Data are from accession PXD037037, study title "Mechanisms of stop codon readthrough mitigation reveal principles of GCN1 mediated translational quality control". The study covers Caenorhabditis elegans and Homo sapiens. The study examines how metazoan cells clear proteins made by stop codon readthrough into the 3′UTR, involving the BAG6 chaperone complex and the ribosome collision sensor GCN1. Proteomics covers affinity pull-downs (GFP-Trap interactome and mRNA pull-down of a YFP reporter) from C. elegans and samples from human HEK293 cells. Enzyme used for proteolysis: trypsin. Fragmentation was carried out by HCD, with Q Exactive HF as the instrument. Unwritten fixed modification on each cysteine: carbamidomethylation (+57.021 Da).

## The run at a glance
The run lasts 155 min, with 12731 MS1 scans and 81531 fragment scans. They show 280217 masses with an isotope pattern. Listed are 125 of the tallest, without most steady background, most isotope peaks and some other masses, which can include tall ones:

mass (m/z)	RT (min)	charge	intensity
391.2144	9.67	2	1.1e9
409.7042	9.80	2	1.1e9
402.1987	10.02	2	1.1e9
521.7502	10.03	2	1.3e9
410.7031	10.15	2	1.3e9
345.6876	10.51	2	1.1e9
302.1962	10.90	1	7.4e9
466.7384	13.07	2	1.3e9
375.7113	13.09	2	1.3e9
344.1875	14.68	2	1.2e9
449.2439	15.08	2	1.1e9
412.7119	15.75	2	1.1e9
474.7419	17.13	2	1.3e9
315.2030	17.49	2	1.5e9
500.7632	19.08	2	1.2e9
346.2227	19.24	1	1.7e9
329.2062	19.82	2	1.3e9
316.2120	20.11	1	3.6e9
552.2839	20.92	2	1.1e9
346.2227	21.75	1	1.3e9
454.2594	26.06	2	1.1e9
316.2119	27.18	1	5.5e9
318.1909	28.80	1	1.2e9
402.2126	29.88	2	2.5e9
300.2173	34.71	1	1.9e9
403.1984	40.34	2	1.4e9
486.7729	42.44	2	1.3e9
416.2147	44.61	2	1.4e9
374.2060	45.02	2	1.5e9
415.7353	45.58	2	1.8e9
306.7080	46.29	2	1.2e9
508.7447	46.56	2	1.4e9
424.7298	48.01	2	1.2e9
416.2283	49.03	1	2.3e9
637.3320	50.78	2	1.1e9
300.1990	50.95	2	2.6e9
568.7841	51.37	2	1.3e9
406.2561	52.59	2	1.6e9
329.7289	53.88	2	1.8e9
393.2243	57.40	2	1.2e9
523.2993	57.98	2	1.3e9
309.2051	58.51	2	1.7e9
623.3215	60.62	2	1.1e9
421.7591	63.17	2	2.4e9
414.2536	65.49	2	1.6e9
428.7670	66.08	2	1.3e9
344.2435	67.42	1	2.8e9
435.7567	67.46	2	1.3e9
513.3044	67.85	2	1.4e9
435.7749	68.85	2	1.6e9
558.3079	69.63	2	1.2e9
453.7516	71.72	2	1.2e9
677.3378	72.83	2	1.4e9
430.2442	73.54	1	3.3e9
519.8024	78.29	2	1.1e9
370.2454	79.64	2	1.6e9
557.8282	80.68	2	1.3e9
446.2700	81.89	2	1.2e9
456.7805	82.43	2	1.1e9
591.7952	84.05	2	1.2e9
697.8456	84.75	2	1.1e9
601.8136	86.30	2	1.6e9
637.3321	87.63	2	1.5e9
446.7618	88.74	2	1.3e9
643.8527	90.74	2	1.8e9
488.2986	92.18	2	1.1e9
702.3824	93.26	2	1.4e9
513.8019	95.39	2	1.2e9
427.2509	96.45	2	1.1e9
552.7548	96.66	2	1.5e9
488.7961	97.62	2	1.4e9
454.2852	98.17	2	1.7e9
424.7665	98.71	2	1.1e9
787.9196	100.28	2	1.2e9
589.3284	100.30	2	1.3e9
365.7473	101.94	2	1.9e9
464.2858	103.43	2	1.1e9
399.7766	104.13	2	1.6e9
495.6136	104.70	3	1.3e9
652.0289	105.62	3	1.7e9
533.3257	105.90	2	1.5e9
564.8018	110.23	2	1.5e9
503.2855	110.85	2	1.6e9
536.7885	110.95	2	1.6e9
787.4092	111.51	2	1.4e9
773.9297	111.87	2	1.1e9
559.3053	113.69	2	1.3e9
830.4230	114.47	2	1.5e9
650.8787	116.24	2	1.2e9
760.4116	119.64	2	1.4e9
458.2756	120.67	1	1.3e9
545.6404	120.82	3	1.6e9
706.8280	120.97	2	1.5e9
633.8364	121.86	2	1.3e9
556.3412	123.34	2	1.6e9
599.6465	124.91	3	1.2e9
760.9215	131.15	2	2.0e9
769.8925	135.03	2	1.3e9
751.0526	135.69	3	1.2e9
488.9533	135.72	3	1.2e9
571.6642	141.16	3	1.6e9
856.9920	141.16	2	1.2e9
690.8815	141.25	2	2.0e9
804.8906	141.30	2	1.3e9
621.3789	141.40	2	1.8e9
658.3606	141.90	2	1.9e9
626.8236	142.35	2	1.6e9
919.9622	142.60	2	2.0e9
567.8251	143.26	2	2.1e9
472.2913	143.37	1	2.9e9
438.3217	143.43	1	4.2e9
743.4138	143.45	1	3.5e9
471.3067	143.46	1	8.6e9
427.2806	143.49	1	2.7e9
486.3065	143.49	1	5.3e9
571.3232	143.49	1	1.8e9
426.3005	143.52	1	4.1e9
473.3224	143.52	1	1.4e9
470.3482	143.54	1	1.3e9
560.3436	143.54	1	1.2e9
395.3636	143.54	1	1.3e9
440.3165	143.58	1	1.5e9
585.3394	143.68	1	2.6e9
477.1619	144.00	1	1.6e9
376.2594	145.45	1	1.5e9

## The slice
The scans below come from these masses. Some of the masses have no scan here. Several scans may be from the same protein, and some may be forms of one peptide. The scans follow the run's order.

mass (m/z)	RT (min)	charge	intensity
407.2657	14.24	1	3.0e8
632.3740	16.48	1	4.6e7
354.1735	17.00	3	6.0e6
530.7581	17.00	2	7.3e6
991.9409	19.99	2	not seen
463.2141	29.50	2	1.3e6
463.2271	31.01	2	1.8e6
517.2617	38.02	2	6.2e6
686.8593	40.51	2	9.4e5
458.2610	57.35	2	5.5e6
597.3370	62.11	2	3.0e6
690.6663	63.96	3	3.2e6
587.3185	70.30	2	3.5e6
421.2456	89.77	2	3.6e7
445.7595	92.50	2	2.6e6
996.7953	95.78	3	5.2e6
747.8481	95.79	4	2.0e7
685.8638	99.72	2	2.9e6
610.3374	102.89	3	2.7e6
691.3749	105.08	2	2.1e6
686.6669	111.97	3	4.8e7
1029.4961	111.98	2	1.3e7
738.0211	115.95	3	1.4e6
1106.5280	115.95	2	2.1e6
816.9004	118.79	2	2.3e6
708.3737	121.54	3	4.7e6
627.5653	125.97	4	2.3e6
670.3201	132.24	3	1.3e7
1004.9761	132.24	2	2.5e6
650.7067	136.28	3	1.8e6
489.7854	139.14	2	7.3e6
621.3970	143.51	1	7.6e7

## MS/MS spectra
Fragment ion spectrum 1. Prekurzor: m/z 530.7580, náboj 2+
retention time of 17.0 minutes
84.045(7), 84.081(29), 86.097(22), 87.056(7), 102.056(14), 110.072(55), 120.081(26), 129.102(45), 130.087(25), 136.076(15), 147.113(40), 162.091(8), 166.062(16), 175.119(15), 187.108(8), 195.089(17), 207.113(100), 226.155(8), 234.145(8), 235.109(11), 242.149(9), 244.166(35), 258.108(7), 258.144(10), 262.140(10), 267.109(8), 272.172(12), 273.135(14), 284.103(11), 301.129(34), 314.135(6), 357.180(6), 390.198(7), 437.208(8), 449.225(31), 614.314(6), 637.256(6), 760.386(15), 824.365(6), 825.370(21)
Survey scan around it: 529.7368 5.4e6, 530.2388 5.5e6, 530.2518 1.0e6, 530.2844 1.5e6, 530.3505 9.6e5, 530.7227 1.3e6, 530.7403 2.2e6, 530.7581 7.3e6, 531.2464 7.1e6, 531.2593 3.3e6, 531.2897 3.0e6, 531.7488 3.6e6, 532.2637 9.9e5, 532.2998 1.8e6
Labelled peaks: 84.045 is imm E-18, 84.081 is imm K-17, 86.097 is imm L/I, 102.056 is imm E, 110.072 is imm H, 129.102 is y1-18, 130.087 is y1-17, 136.076 is imm Y, 147.113 is y1, 242.149 is int LGA, 262.140 is y2, 273.135 is a2, 301.129 is b2, 357.180 is int LGAD, 390.198 is y4, 449.225 is y8^2+, 614.314 is y6-17, 760.386 is y7
Sequences that fit:
  YHEQLGADK | confident

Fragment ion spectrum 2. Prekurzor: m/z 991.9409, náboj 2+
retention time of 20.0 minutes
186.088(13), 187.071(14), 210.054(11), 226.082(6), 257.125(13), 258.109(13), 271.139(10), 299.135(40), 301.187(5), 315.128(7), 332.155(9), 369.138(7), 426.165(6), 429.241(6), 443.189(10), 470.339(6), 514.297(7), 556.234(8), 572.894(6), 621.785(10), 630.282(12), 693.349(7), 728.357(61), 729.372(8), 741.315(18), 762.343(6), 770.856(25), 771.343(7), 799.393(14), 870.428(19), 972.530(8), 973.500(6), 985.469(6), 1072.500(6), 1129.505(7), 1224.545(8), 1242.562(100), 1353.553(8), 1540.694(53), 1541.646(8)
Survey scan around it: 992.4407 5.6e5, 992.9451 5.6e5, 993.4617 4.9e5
Labelled peaks: 186.088 is int GQ, 187.071 is b2, 257.125 is int AGQ, 258.109 is b3, 299.135 is int GQP[Oxidation], 301.187 is y3, 315.128 is b4, 426.165 is b5-17, 429.241 is y4, 443.189 is b5, 556.234 is b6, 621.785 is y13^2+, 728.357 is y7, 741.315 is b8, 762.343 is y16-17^2+, 770.856 is y16^2+, 799.393 is y8, 870.428 is y9, 985.469 is y10, 1072.500 is y11, 1129.505 is y12, 1224.545 is y13-18, 1242.562 is y13, 1540.694 is y16
Sequences that fit:
  GEAGQP[Oxidation]GQP[Oxidation]GSDAAP[Oxidation]GEQGPK | leaning

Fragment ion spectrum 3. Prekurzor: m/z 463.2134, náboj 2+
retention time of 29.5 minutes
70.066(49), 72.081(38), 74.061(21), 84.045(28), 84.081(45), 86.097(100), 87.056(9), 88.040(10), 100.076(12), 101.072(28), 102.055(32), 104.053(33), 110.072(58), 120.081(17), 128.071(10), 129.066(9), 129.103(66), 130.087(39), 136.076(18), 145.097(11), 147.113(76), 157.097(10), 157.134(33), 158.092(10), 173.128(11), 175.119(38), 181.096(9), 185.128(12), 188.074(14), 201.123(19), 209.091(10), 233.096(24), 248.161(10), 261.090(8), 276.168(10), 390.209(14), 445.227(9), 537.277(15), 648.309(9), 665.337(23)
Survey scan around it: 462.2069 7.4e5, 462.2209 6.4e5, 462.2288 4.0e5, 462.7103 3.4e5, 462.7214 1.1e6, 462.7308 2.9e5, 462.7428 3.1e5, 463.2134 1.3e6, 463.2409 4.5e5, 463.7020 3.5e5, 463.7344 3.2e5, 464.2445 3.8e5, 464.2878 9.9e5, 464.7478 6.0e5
Labelled peaks: 74.061 is imm T, 84.045 is imm E-18, 87.056 is imm N, 101.072 is imm Q, 102.055 is imm E, 104.053 is imm M, 120.081 is imm F, 158.092 is y1-17, 175.119 is y1, 233.096 is a2, 261.090 is b2, 390.209 is y3, 537.277 is y4, 648.309 is y5-17, 665.337 is y5
Sequences that fit:
  MEQFTNR | confident

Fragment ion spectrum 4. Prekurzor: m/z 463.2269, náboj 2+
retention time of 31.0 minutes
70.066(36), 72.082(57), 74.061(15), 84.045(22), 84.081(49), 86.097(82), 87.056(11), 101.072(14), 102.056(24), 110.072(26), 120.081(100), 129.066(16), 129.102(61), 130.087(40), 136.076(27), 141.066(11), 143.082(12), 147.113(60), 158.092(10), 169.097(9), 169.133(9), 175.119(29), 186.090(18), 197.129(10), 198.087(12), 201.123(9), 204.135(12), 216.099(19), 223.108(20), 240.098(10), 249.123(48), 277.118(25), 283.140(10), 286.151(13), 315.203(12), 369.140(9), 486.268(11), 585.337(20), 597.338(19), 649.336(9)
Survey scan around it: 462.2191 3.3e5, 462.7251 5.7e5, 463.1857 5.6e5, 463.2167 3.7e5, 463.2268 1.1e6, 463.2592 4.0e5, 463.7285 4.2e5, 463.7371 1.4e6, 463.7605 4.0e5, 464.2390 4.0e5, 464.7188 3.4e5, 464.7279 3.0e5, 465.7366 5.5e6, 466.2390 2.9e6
Labelled peaks: 72.082 is imm V, 84.045 is imm E-18, 84.081 is imm K-17, 101.072 is imm Q, 102.056 is imm E, 120.081 is imm F, 129.102 is y1-18, 130.087 is y1-17, 147.113 is y1, 249.123 is a2, 277.118 is b2, 486.268 is y5-64, 585.337 is y6-64, 649.336 is y6
Sequences that fit:
  FEVAQGM[Oxidation]K | fairly confident

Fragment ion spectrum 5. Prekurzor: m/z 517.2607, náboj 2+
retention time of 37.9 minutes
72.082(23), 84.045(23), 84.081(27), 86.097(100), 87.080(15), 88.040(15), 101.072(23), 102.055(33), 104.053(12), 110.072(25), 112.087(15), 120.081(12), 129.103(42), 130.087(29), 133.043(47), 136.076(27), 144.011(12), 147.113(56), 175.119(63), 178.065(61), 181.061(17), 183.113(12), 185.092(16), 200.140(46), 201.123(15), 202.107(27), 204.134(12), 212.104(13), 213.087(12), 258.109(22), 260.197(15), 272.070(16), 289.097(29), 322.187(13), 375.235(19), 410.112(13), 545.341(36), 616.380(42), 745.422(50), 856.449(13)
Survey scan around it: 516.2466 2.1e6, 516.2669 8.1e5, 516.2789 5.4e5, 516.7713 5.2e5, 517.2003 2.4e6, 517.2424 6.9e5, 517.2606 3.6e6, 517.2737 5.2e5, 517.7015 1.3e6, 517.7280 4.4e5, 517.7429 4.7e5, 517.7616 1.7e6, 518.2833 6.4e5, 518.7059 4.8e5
Labelled peaks: 72.082 is imm V, 84.045 is imm E-18, 86.097 is imm L/I, 101.072 is imm Q, 102.055 is imm E, 112.087 is imm R-17, 133.043 is a1, 175.119 is y1, 258.109 is int EAG, 272.070 is b2-17, 289.097 is b2, 375.235 is y3, 545.341 is y5, 616.380 is y6, 745.422 is y7, 856.449 is y8-17
Sequences that fit:
  CQEAGITVR | confident

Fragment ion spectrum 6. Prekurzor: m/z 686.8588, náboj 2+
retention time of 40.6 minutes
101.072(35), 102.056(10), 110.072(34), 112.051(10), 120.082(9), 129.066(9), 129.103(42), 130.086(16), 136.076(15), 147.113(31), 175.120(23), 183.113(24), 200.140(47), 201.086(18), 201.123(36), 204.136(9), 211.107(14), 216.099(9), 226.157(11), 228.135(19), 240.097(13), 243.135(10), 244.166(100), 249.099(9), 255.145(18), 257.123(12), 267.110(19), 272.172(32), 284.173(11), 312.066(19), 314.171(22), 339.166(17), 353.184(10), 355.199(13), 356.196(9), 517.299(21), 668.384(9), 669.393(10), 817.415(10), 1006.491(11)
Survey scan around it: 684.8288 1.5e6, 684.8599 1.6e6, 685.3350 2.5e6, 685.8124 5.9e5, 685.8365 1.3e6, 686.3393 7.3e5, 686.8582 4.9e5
Labelled peaks: 101.072 is imm Q, 129.103 is y1-18, 130.086 is y1-17, 147.113 is y1, 200.140 is a2, 211.107 is b2-17, 228.135 is b2, 339.166 is b3-17, 356.196 is b3, 517.299 is y5, 817.415 is y8, 1006.491 is b10-18
Sequences that fit:
  NIQTVDNAPATTK | fairly confident

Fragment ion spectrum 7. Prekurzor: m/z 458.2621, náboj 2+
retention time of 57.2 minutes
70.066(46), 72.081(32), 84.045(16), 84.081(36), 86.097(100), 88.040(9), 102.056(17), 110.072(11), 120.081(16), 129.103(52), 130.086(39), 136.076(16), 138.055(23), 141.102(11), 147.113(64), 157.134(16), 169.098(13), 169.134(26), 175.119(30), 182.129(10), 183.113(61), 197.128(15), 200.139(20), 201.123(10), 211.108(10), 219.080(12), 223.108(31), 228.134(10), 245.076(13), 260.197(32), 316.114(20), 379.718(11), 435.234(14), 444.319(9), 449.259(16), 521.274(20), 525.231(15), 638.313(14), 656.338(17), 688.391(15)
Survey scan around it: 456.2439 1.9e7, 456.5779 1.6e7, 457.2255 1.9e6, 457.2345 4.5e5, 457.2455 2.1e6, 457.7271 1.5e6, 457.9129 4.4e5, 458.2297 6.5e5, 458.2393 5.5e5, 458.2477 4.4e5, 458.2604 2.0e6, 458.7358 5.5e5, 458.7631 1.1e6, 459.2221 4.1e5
Labelled peaks: 72.081 is imm V, 84.045 is imm E-18, 84.081 is imm K-17, 86.097 is imm L/I, 88.040 is imm D, 102.056 is imm E, 129.103 is y1-18, 130.086 is y1-17, 147.113 is y1, 200.139 is a2, 211.108 is b2-17, 228.134 is b2, 245.076 is int DE, 260.197 is y2, 316.114 is int DEA, 444.319 is y4, 449.259 is precursor-18^2+, 525.231 is b5-18, 638.313 is b6-18, 688.391 is y6
Sequences that fit:
  QVDEALLK | fairly confident

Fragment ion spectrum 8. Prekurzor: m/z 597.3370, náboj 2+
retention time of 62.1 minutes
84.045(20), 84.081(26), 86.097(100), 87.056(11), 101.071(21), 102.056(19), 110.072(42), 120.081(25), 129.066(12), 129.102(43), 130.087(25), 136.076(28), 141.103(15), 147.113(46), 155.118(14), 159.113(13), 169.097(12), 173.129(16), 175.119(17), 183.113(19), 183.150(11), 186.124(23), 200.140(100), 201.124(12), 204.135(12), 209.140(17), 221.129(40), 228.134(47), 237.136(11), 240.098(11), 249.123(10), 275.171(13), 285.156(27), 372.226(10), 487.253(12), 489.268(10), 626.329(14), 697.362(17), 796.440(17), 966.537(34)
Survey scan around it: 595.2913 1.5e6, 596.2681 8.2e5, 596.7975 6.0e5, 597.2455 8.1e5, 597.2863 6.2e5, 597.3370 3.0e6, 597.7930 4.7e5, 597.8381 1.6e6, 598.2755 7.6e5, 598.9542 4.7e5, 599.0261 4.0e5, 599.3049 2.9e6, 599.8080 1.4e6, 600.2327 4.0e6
Labelled peaks: 84.081 is imm K-17, 86.097 is imm L/I, 87.056 is a1, 101.071 is int AG-28, 110.072 is imm H, 129.066 is int AG, 129.102 is y1-18, 130.087 is y1-17, 147.113 is y1, 186.124 is y2-18, 200.140 is a2, 204.135 is y2, 209.140 is int HV-28, 228.134 is b2, 237.136 is int HV, 275.171 is y3, 285.156 is b3, 489.268 is y5, 626.329 is y6, 697.362 is y7, 966.537 is y10
Sequences that fit:
  NIGVIAHVDAGK | confident

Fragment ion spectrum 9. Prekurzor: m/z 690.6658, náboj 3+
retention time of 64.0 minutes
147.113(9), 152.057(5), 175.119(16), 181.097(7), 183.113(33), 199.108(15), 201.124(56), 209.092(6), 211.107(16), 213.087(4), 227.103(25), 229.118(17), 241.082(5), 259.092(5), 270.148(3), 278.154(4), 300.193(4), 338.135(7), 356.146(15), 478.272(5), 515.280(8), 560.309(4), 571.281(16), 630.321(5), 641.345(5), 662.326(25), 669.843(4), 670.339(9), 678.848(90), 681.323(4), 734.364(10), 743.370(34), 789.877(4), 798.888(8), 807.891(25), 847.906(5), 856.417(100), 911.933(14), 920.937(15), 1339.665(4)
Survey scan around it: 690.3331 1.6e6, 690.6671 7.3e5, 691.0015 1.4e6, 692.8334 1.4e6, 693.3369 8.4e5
Labelled peaks: 175.119 is y1, 181.097 is int PT-18, 199.108 is int PT, 201.124 is a2, 209.092 is int EP-18, 211.107 is b2-18, 227.103 is int EP, 229.118 is b2, 241.082 is int EE-18, 259.092 is int EE, 338.135 is int EPE-18, 356.146 is int EPE, 515.280 is y8^2+, 571.281 is y9-17^2+, 630.321 is y10^2+, 641.345 is y5-17, 669.843 is y11-18^2+, 670.339 is y11-17^2+, 678.848 is y11^2+, 734.364 is y12-18^2+, 743.370 is y12^2+, 798.888 is y13-18^2+, 807.891 is y13^2+, 847.906 is y14-17^2+, 856.417 is y14^2+, 911.933 is y15-18^2+, 920.937 is y15^2+, 1339.665 is y11-17
Sequences that fit:
  EVEPEEPTEEELAQQRR at M+1 | confident

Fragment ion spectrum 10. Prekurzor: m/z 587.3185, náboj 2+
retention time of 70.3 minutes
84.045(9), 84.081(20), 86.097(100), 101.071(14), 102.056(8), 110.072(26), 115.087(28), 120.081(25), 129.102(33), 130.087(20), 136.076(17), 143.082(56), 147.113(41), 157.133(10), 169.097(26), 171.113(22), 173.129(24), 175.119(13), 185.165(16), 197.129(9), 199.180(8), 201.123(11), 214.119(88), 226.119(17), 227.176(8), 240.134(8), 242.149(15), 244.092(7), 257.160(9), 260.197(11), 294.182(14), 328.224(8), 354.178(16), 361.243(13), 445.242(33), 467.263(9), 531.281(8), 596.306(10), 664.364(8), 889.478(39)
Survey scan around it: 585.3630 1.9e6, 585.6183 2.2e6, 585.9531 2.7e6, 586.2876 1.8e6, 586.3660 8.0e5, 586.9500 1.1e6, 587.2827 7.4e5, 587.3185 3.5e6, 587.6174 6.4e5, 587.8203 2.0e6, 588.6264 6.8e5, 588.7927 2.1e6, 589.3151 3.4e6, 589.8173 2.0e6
Labelled peaks: 84.045 is imm E-18, 84.081 is imm K-17, 86.097 is imm L/I, 101.071 is imm Q, 102.056 is imm E, 115.087 is a2, 120.081 is imm F, 129.102 is y1-18, 130.087 is y1-17, 143.082 is b2, 147.113 is y1, 169.097 is int AP, 214.119 is b3, 226.119 is int PQ, 240.134 is int AAP, 242.149 is int QL, 294.182 is y2, 354.178 is int PQQ, 445.242 is y7^2+, 467.263 is int PQQL, 596.306 is int PQQLE, 664.364 is y5, 889.478 is y7
Sequences that fit:
  AAAAPQQLEFK | confident

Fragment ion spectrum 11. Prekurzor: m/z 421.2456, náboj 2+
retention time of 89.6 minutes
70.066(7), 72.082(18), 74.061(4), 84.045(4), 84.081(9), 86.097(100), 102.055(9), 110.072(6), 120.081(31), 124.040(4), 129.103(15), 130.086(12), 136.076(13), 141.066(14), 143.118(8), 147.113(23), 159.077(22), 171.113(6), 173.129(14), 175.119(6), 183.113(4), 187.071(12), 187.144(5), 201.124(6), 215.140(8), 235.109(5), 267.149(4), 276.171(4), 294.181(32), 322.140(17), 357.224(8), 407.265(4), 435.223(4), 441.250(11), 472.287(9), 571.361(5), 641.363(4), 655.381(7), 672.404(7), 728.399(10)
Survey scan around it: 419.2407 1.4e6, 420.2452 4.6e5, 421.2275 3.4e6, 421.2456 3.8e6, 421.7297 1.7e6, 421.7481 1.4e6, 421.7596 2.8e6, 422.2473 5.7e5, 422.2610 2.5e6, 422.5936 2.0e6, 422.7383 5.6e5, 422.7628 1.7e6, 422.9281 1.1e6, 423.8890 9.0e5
Labelled peaks: 84.081 is imm K-17, 86.097 is imm L/I, 120.081 is imm F, 129.103 is y1-18, 130.086 is y1-17, 136.076 is imm Y, 141.066 is int SA-18, 147.113 is y1, 159.077 is int SA, 173.129 is a2, 183.113 is b2-18, 201.124 is b2, 235.109 is int AY, 276.171 is y2-18, 294.181 is y2, 322.140 is int SAY, 407.265 is y3, 435.223 is b4, 641.363 is y5, 728.399 is y6
Sequences that fit:
  ISAYLFK | leaning

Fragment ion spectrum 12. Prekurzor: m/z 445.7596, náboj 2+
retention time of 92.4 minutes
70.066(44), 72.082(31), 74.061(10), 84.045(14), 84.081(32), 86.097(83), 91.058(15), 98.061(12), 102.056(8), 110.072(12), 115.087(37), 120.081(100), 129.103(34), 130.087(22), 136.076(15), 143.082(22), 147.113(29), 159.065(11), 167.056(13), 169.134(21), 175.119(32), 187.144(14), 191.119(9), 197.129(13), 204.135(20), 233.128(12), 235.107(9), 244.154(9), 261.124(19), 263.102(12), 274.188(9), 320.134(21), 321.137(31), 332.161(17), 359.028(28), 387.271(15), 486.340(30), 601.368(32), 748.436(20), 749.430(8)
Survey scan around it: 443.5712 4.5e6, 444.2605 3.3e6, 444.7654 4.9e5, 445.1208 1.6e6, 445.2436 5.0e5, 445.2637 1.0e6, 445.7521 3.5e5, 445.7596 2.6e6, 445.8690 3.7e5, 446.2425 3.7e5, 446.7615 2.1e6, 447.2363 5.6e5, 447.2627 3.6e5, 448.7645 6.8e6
Labelled peaks: 72.082 is imm V, 86.097 is imm L/I, 115.087 is a2, 120.081 is imm F, 143.082 is b2, 175.119 is y1, 235.107 is int FD-28, 263.102 is int FD, 274.188 is y2, 387.271 is y3, 486.340 is y4, 601.368 is y5, 748.436 is y6
Sequences that fit:
  AAFDVIVR | confident

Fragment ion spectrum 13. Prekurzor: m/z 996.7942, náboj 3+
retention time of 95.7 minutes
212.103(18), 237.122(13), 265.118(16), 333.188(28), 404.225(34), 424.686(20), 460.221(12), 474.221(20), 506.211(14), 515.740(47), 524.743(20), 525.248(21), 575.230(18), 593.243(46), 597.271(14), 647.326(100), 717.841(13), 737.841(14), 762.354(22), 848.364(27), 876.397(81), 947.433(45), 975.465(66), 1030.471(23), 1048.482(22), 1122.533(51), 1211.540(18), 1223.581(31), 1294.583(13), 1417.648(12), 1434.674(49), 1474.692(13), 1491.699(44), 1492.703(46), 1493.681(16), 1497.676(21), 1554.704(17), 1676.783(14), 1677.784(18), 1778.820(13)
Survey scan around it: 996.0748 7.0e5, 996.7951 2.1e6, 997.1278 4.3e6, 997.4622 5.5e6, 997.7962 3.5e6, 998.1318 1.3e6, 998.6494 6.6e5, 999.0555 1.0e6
Labelled peaks: 212.103 is int PN, 237.122 is int TY-28, 265.118 is int TY, 333.188 is y3, 404.225 is y4, 424.686 is b9^2+, 460.221 is int PNTF, 474.221 is b10^2+, 506.211 is b5, 515.740 is b11-18^2+, 524.743 is b11^2+, 525.248 is b11^2+ isotope, 575.230 is b6-18, 593.243 is b6, 597.271 is b12-18^2+, 647.326 is y6, 717.841 is y13^2+, 737.841 is y14-17^2+, 762.354 is y7, 848.364 is b9, 876.397 is y8, 947.433 is b10, 975.465 is y9, 1030.471 is b11-18, 1048.482 is b11, 1122.533 is y10, 1211.540 is b12, 1223.581 is y11, 1294.583 is b13-18, 1417.648 is y13-17, 1434.674 is y13, 1491.699 is y14, 1492.703 is y14 isotope, 1497.676 is b15, 1554.704 is b16, 1676.783 is y16, 1677.784 is y16 isotope
Sequences that fit:
  GHSSHSPSAVTYTGQGPNTFVNDGWASAR | confident

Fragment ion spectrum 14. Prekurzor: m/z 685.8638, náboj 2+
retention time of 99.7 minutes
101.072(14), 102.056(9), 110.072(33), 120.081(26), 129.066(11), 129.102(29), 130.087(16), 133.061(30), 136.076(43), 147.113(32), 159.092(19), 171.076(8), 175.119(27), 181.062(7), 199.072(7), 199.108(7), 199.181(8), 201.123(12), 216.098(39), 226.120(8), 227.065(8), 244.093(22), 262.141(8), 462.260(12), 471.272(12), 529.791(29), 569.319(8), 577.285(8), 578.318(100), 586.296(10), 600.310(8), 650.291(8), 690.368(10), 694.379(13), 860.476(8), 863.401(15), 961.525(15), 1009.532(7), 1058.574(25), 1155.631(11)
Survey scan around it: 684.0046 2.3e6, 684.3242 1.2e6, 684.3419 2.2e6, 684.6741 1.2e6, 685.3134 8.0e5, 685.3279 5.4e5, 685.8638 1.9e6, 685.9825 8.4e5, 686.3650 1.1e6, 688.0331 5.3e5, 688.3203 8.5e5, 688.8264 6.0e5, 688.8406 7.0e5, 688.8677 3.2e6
Labelled peaks: 129.102 is y1-18, 130.087 is y1-17, 147.113 is y1, 199.072 is b2-17, 199.108 is int PT, 201.123 is int LS, 216.098 is b2, 262.141 is y2, 462.260 is y4, 529.791 is y10^2+, 569.319 is y11-18^2+, 577.285 is y5, 578.318 is y11^2+, 690.368 is y6, 860.476 is y8, 961.525 is y9, 1058.574 is y10, 1155.631 is y11
Sequences that fit:
  TNPPTAVLDLSDK | confident

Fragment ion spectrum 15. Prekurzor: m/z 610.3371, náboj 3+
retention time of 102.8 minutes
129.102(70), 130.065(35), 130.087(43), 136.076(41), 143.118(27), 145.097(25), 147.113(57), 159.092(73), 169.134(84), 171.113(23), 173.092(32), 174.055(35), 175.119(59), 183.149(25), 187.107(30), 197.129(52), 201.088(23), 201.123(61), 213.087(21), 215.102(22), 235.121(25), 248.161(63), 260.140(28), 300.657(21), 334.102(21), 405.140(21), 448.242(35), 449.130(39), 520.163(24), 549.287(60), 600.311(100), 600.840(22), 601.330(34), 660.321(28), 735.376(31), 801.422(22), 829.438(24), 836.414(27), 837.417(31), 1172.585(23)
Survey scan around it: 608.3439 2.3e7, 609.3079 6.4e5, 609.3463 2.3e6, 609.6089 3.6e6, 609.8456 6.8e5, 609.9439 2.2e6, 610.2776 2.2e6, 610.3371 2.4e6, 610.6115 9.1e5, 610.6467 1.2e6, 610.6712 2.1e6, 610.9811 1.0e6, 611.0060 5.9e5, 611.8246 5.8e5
Labelled peaks: 169.134 is a2, 175.119 is y1, 197.129 is b2, 300.657 is y5^2+, 549.287 is y10-18^2+, 600.311 is y5, 1172.585 is y11
Sequences that fit:
  PVLLPHGTVDTVPNVDR | tentative

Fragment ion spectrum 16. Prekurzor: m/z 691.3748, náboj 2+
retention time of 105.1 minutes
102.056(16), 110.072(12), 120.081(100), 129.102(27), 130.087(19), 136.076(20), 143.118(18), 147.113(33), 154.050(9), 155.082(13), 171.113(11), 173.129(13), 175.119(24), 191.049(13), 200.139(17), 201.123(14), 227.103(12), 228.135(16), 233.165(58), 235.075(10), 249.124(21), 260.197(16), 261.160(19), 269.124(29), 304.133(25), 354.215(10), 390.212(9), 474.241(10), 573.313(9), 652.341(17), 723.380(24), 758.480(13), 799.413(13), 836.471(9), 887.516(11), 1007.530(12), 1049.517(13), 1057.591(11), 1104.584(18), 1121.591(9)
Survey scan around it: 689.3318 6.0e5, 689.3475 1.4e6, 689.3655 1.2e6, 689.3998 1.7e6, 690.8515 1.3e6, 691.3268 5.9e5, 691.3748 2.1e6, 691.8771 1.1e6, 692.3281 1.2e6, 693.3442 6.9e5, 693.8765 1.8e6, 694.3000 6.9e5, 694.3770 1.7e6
Labelled peaks: 102.056 is imm E, 120.081 is imm F, 129.102 is y1-18, 130.087 is y1-17, 147.113 is y1, 233.165 is a2, 260.197 is y2, 261.160 is b2, 758.480 is y7, 887.516 is y8, 1057.591 is y10-64, 1121.591 is y10
Sequences that fit:
  FLSM[Oxidation]EATNVIIK | fairly confident

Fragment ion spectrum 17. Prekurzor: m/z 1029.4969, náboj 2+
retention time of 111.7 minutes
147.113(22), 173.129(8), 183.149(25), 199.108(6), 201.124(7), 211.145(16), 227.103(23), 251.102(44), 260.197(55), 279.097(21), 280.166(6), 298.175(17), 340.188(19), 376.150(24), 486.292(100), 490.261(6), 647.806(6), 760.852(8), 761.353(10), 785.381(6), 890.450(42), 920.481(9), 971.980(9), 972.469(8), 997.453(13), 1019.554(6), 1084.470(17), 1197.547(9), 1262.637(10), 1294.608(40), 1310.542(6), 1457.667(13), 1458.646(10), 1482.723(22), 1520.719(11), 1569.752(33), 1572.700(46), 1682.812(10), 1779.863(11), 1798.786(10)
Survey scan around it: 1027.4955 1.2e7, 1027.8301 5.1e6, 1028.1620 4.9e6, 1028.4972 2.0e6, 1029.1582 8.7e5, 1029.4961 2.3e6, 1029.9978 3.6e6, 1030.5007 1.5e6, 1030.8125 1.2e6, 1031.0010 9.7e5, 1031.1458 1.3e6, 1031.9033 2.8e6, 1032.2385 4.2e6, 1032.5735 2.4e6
Labelled peaks: 147.113 is y1, 173.129 is int LS-28, 183.149 is int PL-28, 199.108 is int PE-28, 201.124 is int LS, 211.145 is int PL, 227.103 is int PE, 251.102 is a2, 260.197 is y2, 279.097 is b2, 280.166 is int PLS-18, 298.175 is int PLS, 340.188 is int PEL, 376.150 is b3, 486.292 is y4, 647.806 is b11^2+, 785.381 is y13^2+, 890.450 is y15^2+, 920.481 is y7, 971.980 is y16^2+, 1019.554 is y8, 1262.637 is y10, 1294.608 is b11, 1457.667 is b12, 1482.723 is y12, 1569.752 is y13, 1572.700 is b13, 1798.786 is b15
Sequences that fit:
  DYPLSGYNEVRYDPELK | confident

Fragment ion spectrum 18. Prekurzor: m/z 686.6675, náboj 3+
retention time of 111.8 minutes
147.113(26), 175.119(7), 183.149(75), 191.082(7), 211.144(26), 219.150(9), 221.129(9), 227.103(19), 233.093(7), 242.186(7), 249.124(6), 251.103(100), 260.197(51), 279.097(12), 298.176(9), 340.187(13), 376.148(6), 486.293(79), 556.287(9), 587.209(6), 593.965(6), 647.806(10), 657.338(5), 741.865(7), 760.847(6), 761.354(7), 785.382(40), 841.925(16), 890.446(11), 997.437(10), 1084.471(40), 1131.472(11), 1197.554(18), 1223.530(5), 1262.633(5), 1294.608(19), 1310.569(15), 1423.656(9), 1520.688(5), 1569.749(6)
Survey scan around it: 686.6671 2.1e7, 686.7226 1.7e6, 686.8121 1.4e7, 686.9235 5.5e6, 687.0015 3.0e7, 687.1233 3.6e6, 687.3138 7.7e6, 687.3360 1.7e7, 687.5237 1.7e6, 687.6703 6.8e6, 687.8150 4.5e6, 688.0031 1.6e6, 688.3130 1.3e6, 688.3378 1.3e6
The same neutral mass as scan 17, in a different charge state and at about the same time. Shared peaks include scan 17's b11^2+, y1, y2, y4, y10, y13, y13^2+ and y15^2+.
Labelled peaks: 147.113 is y1, 183.149 is int PL-28, 211.144 is int PL, 227.103 is int PE, 242.186 is y2-18, 251.103 is a2, 260.197 is y2, 279.097 is b2, 298.176 is int PLS, 340.187 is int PEL, 376.148 is b3, 486.293 is y4, 593.965 is y15^3+, 647.806 is b11^2+, 741.865 is y12^2+, 785.382 is y13^2+, 841.925 is y14^2+, 890.446 is y15^2+, 1262.633 is y10, 1294.608 is b11, 1569.749 is y13
Sequences that fit:
  DYPLSGYNEVRYDPELK | confident

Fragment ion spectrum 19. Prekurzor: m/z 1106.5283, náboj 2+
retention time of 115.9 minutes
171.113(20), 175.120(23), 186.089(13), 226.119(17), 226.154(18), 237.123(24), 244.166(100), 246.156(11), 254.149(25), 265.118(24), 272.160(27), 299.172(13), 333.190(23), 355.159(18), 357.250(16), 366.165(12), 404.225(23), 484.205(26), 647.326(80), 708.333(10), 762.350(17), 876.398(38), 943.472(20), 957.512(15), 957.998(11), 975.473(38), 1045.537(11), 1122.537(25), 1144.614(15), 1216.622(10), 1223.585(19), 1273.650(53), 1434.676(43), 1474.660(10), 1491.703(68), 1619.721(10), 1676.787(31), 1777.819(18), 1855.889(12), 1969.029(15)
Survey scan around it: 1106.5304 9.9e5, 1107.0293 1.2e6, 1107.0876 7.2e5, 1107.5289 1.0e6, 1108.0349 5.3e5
Relative to scan 13, the neutral mass is about 776.32 Da lighter. Recurring here: that scan's y7, y8, y9, y10, y11, y13, y14 and y16. Shifted by that mass: scan 13's b10 to 171.113 (b2 here), b11 to 272.160 (b3 here).
Labelled peaks: 171.113 is b2, 175.120 is y1, 186.089 is int GQ, 237.123 is int TY-28, 244.166 is a3, 246.156 is y2, 254.149 is b3-18, 265.118 is int TY, 272.160 is b3, 333.190 is y3, 366.165 is int TYT, 404.225 is y4, 647.326 is y6, 762.350 is y7, 876.398 is y8, 975.473 is y9, 1122.537 is y10, 1223.585 is y11, 1434.676 is y13, 1474.660 is y14-17, 1491.703 is y14, 1676.787 is y16, 1777.819 is y17
Sequences that fit:
  AVTYTGQGPNTFVNDGWASAR | confident

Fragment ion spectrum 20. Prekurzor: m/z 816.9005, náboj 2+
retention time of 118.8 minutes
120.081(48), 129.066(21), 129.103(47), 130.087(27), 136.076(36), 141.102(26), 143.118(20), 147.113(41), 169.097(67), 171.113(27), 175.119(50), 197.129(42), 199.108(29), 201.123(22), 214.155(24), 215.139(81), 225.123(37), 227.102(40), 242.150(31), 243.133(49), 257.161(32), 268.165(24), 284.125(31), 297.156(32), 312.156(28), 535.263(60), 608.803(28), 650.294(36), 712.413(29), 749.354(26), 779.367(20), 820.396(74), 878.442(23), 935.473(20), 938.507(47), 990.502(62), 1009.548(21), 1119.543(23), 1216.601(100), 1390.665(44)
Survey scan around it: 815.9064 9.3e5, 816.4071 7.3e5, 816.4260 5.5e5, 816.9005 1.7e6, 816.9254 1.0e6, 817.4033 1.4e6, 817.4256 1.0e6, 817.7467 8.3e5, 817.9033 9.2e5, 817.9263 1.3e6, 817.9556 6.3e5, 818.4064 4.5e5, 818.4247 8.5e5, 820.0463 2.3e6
Labelled peaks: 143.118 is int GI-28, 171.113 is int GI, 175.119 is y1, 199.108 is int PE-28, 201.123 is int LS, 215.139 is a2, 225.123 is b2-18, 227.102 is int PE, 242.150 is int GIA, 243.133 is b2, 284.125 is int PEG, 312.156 is b3-18, 535.263 is y4, 608.803 is y11^2+, 650.294 is y5, 749.354 is y6, 820.396 is y7, 990.502 is y9, 1119.543 is y10, 1216.601 is y11, 1390.665 is y13
Sequences that fit:
  ELSSPEGIAVDWSSR | confident

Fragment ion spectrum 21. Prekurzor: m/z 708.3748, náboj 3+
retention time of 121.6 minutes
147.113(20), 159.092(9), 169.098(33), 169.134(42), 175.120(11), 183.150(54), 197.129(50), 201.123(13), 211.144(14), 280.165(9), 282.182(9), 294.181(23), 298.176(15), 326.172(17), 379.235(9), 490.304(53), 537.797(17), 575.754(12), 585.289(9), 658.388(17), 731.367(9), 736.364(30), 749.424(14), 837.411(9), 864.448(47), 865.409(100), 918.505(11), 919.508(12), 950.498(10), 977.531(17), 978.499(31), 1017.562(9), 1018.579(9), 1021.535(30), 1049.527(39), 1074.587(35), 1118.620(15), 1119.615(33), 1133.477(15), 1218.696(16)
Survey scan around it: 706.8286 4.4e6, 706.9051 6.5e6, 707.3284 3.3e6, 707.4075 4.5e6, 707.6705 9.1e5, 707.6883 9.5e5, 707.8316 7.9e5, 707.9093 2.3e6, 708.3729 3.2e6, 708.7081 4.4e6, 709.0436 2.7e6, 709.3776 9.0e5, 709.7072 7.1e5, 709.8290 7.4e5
Labelled peaks: 147.113 is y1, 169.098 is int AP, 183.150 is int PI-28, 197.129 is y3^2+, 211.144 is int PI, 280.165 is int TPV-18, 282.182 is int IAP, 294.181 is y2, 298.176 is int TPV, 326.172 is int PID, 490.304 is y4, 537.797 is y10^2+, 585.289 is int PIDSAT, 731.367 is b13^2+, 736.364 is b6, 749.424 is y7, 837.411 is a7, 864.448 is y8, 865.409 is b7, 950.498 is a8, 977.531 is y9, 978.499 is b8, 1021.535 is a9, 1049.527 is b9, 1074.587 is y10
Sequences that fit:
  VRTYTDEIAPIDSATPVFK | confident

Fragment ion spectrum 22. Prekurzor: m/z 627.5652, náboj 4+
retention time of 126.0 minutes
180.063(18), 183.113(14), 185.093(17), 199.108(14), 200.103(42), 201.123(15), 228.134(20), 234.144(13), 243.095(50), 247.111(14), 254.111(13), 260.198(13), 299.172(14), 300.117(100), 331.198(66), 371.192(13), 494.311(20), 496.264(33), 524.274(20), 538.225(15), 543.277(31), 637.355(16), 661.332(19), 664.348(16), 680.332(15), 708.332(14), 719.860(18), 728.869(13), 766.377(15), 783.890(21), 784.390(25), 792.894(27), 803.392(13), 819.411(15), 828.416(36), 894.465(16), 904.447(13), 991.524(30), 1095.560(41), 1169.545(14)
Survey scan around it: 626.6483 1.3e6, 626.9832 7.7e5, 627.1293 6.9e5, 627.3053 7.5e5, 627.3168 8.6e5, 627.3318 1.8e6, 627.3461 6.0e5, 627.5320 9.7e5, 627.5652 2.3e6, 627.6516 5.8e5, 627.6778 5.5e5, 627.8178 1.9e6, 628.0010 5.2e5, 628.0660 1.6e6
Labelled peaks: 185.093 is b2, 260.198 is y2, 494.311 is y4, 524.274 is b5, 637.355 is b6, 708.332 is y12^2+, 894.465 is b8, 1169.545 is y10
Sequences that fit:
  SPPELIEQVVM[Oxidation]VDDDSDKPHLK | fairly confident

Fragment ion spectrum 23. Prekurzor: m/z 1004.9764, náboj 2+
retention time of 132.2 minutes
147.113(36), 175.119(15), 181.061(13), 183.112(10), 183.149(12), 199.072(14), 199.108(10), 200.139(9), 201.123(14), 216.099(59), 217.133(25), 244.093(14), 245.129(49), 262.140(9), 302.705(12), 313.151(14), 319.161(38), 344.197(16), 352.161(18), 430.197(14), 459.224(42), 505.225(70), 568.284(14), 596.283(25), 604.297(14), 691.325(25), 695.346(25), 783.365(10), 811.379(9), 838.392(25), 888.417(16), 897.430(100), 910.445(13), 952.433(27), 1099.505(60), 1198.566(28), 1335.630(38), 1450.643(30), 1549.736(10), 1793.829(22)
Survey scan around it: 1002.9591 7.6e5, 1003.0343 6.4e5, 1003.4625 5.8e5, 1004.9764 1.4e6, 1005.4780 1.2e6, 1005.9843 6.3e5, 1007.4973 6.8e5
Labelled peaks: 147.113 is y1, 199.072 is b2-17, 216.099 is b2, 217.133 is int PF-28, 244.093 is int GEG, 245.129 is int PF, 262.140 is y2, 313.151 is b3, 319.161 is y3, 344.197 is int PFV, 352.161 is int VDH, 430.197 is y4-18, 459.224 is int PFVD, 505.225 is y5, 596.283 is int PFVDH, 604.297 is y6, 691.325 is y7, 811.379 is b7, 838.392 is y8, 888.417 is y16-18^2+, 897.430 is y16^2+, 910.445 is b8, 952.433 is y9, 1099.505 is y10, 1198.566 is y11, 1335.630 is y12, 1450.643 is y13, 1549.736 is y14, 1793.829 is y16
Sequences that fit:
  SQPFVDHVFNFSVGEGDK | confident

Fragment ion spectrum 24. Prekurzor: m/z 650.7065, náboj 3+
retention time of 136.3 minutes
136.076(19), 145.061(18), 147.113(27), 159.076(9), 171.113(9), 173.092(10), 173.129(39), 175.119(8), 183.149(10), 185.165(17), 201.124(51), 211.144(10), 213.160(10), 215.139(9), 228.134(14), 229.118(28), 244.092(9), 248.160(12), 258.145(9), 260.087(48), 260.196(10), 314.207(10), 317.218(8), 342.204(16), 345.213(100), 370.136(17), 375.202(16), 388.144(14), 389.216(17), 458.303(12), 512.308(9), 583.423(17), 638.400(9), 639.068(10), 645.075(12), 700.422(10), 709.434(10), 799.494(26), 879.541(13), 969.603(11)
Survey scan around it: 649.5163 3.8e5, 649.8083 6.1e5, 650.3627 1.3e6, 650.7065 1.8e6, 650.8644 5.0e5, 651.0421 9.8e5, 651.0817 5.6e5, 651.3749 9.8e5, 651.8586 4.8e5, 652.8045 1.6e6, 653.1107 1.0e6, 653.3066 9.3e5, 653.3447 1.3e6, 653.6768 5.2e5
Labelled peaks: 147.113 is y1, 173.129 is a2, 201.124 is b2, 314.207 is b3, 317.218 is y3, 342.204 is int LVE, 638.400 is y6, 709.434 is y7, 879.541 is y9
Sequences that fit:
  TVLVEGTSGNLGIALAHIGK | fairly confident

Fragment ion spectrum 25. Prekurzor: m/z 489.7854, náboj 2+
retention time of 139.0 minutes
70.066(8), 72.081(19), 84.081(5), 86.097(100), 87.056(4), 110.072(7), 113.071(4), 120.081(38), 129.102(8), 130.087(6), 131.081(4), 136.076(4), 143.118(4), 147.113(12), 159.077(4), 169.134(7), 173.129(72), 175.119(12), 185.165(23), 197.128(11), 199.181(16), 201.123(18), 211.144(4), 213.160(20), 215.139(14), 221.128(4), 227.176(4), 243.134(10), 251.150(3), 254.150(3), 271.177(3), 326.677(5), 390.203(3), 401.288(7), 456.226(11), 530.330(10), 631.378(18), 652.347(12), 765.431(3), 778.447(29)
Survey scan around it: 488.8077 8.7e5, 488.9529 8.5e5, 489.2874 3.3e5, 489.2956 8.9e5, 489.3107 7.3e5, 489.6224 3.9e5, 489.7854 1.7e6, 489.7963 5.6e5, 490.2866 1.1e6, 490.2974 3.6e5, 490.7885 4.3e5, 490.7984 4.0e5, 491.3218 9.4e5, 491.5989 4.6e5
Labelled peaks: 86.097 is imm L/I, 120.081 is imm F, 173.129 is a2, 175.119 is y1, 199.181 is int IL-28, 201.123 is b2, 215.139 is int EI-28, 227.176 is int IL, 243.134 is int EI, 271.177 is y2-17, 401.288 is y3, 530.330 is y4, 631.378 is y5, 778.447 is y6
Sequences that fit:
  SLFTEILR | confident

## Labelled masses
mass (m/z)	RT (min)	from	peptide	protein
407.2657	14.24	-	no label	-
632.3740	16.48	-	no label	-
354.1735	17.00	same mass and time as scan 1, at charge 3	YHEQLGADK	chc-1
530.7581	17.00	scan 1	YHEQLGADK	chc-1
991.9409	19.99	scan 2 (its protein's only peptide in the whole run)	GEAGQP[Oxidation]GQP[Oxidation]GSDAAP[Oxidation]GEQGPK (uncertain)	dpy-13, if the peptide is right (rests on one peptide)
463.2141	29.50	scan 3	MEQFTNR	pgm-1
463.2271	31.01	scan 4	FEVAQGM[Oxidation]K	F54F2.9
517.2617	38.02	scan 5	CQEAGITVR	mca-3
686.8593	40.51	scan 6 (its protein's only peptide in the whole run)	NIQTVDNAPATTK	C06H5.6 (rests on one peptide)
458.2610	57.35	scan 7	QVDEALLK	rpn-5
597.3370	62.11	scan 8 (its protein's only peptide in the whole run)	NIGVIAHVDAGK	fusm-2 (rests on one peptide)
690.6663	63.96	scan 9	EVEPEEPTEEELAQQRR at M+1	F54F2.9
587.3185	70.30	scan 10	AAAAPQQLEFK	F54F2.9
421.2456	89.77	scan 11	ISAYLFK (uncertain)	chc-1 (or a close relative), if the peptide is right
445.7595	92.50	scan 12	AAFDVIVR	nid-1
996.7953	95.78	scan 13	GHSSHSPSAVTYTGQGPNTFVNDGWASAR	cox-7c
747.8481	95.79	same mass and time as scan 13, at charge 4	GHSSHSPSAVTYTGQGPNTFVNDGWASAR	cox-7c
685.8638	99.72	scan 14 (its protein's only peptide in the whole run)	TNPPTAVLDLSDK	Thioredoxin domain-containing protein (Q9N4L6) (rests on one peptide)
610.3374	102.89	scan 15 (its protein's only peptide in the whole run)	PVLLPHGTVDTVPNVDR (uncertain)	zmp-4, if the peptide is right (rests on one peptide)
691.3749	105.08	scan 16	FLSM[Oxidation]EATNVIIK	pgm-1
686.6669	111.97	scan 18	DYPLSGYNEVRYDPELK	nuo-2
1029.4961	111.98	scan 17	DYPLSGYNEVRYDPELK	nuo-2
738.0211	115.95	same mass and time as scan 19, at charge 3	AVTYTGQGPNTFVNDGWASAR	cox-7c
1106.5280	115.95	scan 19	AVTYTGQGPNTFVNDGWASAR	cox-7c
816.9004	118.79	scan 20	ELSSPEGIAVDWSSR	nid-1
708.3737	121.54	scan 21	VRTYTDEIAPIDSATPVFK	nuo-2
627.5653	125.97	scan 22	SPPELIEQVVM[Oxidation]VDDDSDKPHLK	gly-7
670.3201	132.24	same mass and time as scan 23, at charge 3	SQPFVDHVFNFSVGEGDK	K12H4.3
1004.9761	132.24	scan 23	SQPFVDHVFNFSVGEGDK	K12H4.3
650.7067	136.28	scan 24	TVLVEGTSGNLGIALAHIGK	cysl-3
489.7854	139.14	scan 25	SLFTEILR	cysl-3
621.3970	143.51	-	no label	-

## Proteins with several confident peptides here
- Scans 3 and 16: 2 peptides of phosphoglucomutase (alpha-D-glucose-1,6-bisphosphate-dependent) (pgm-1, Q21742). These scans cover residues 65-76 and 555-561 of its 568 residues.
- Scans 4, 9 and 10: 3 peptides of Uncharacterized protein F54F2.9 (F54F2.9, P34454). These scans cover residues 215-231 and 235-253 of its 414 residues.
- Scans 12 and 20: 2 peptides of Nidogen (nid-1, Q93791). These scans cover residues 551-558 and 1358-1372 of its 1584 residues.
- Scans 13 and 19: 2 peptides of Cytochrome c oxidase polypeptide VIIc (cox-7c, O18687). These scans cover residues 17-45 of its 84 residues.
- Scans 17, 18 and 21: 2 peptides of NADH dehydrogenase [ubiquinone] iron-sulfur protein 3, mitochondrial (nuo-2, Q86NC2). These scans cover residues 140-158 and 198-214 of its 268 residues.
- Scans 24 and 25: 2 peptides of Cysteine synthase 3 (cysl-3, O01592). These scans cover residues 69-88 and 239-246 of its 337 residues.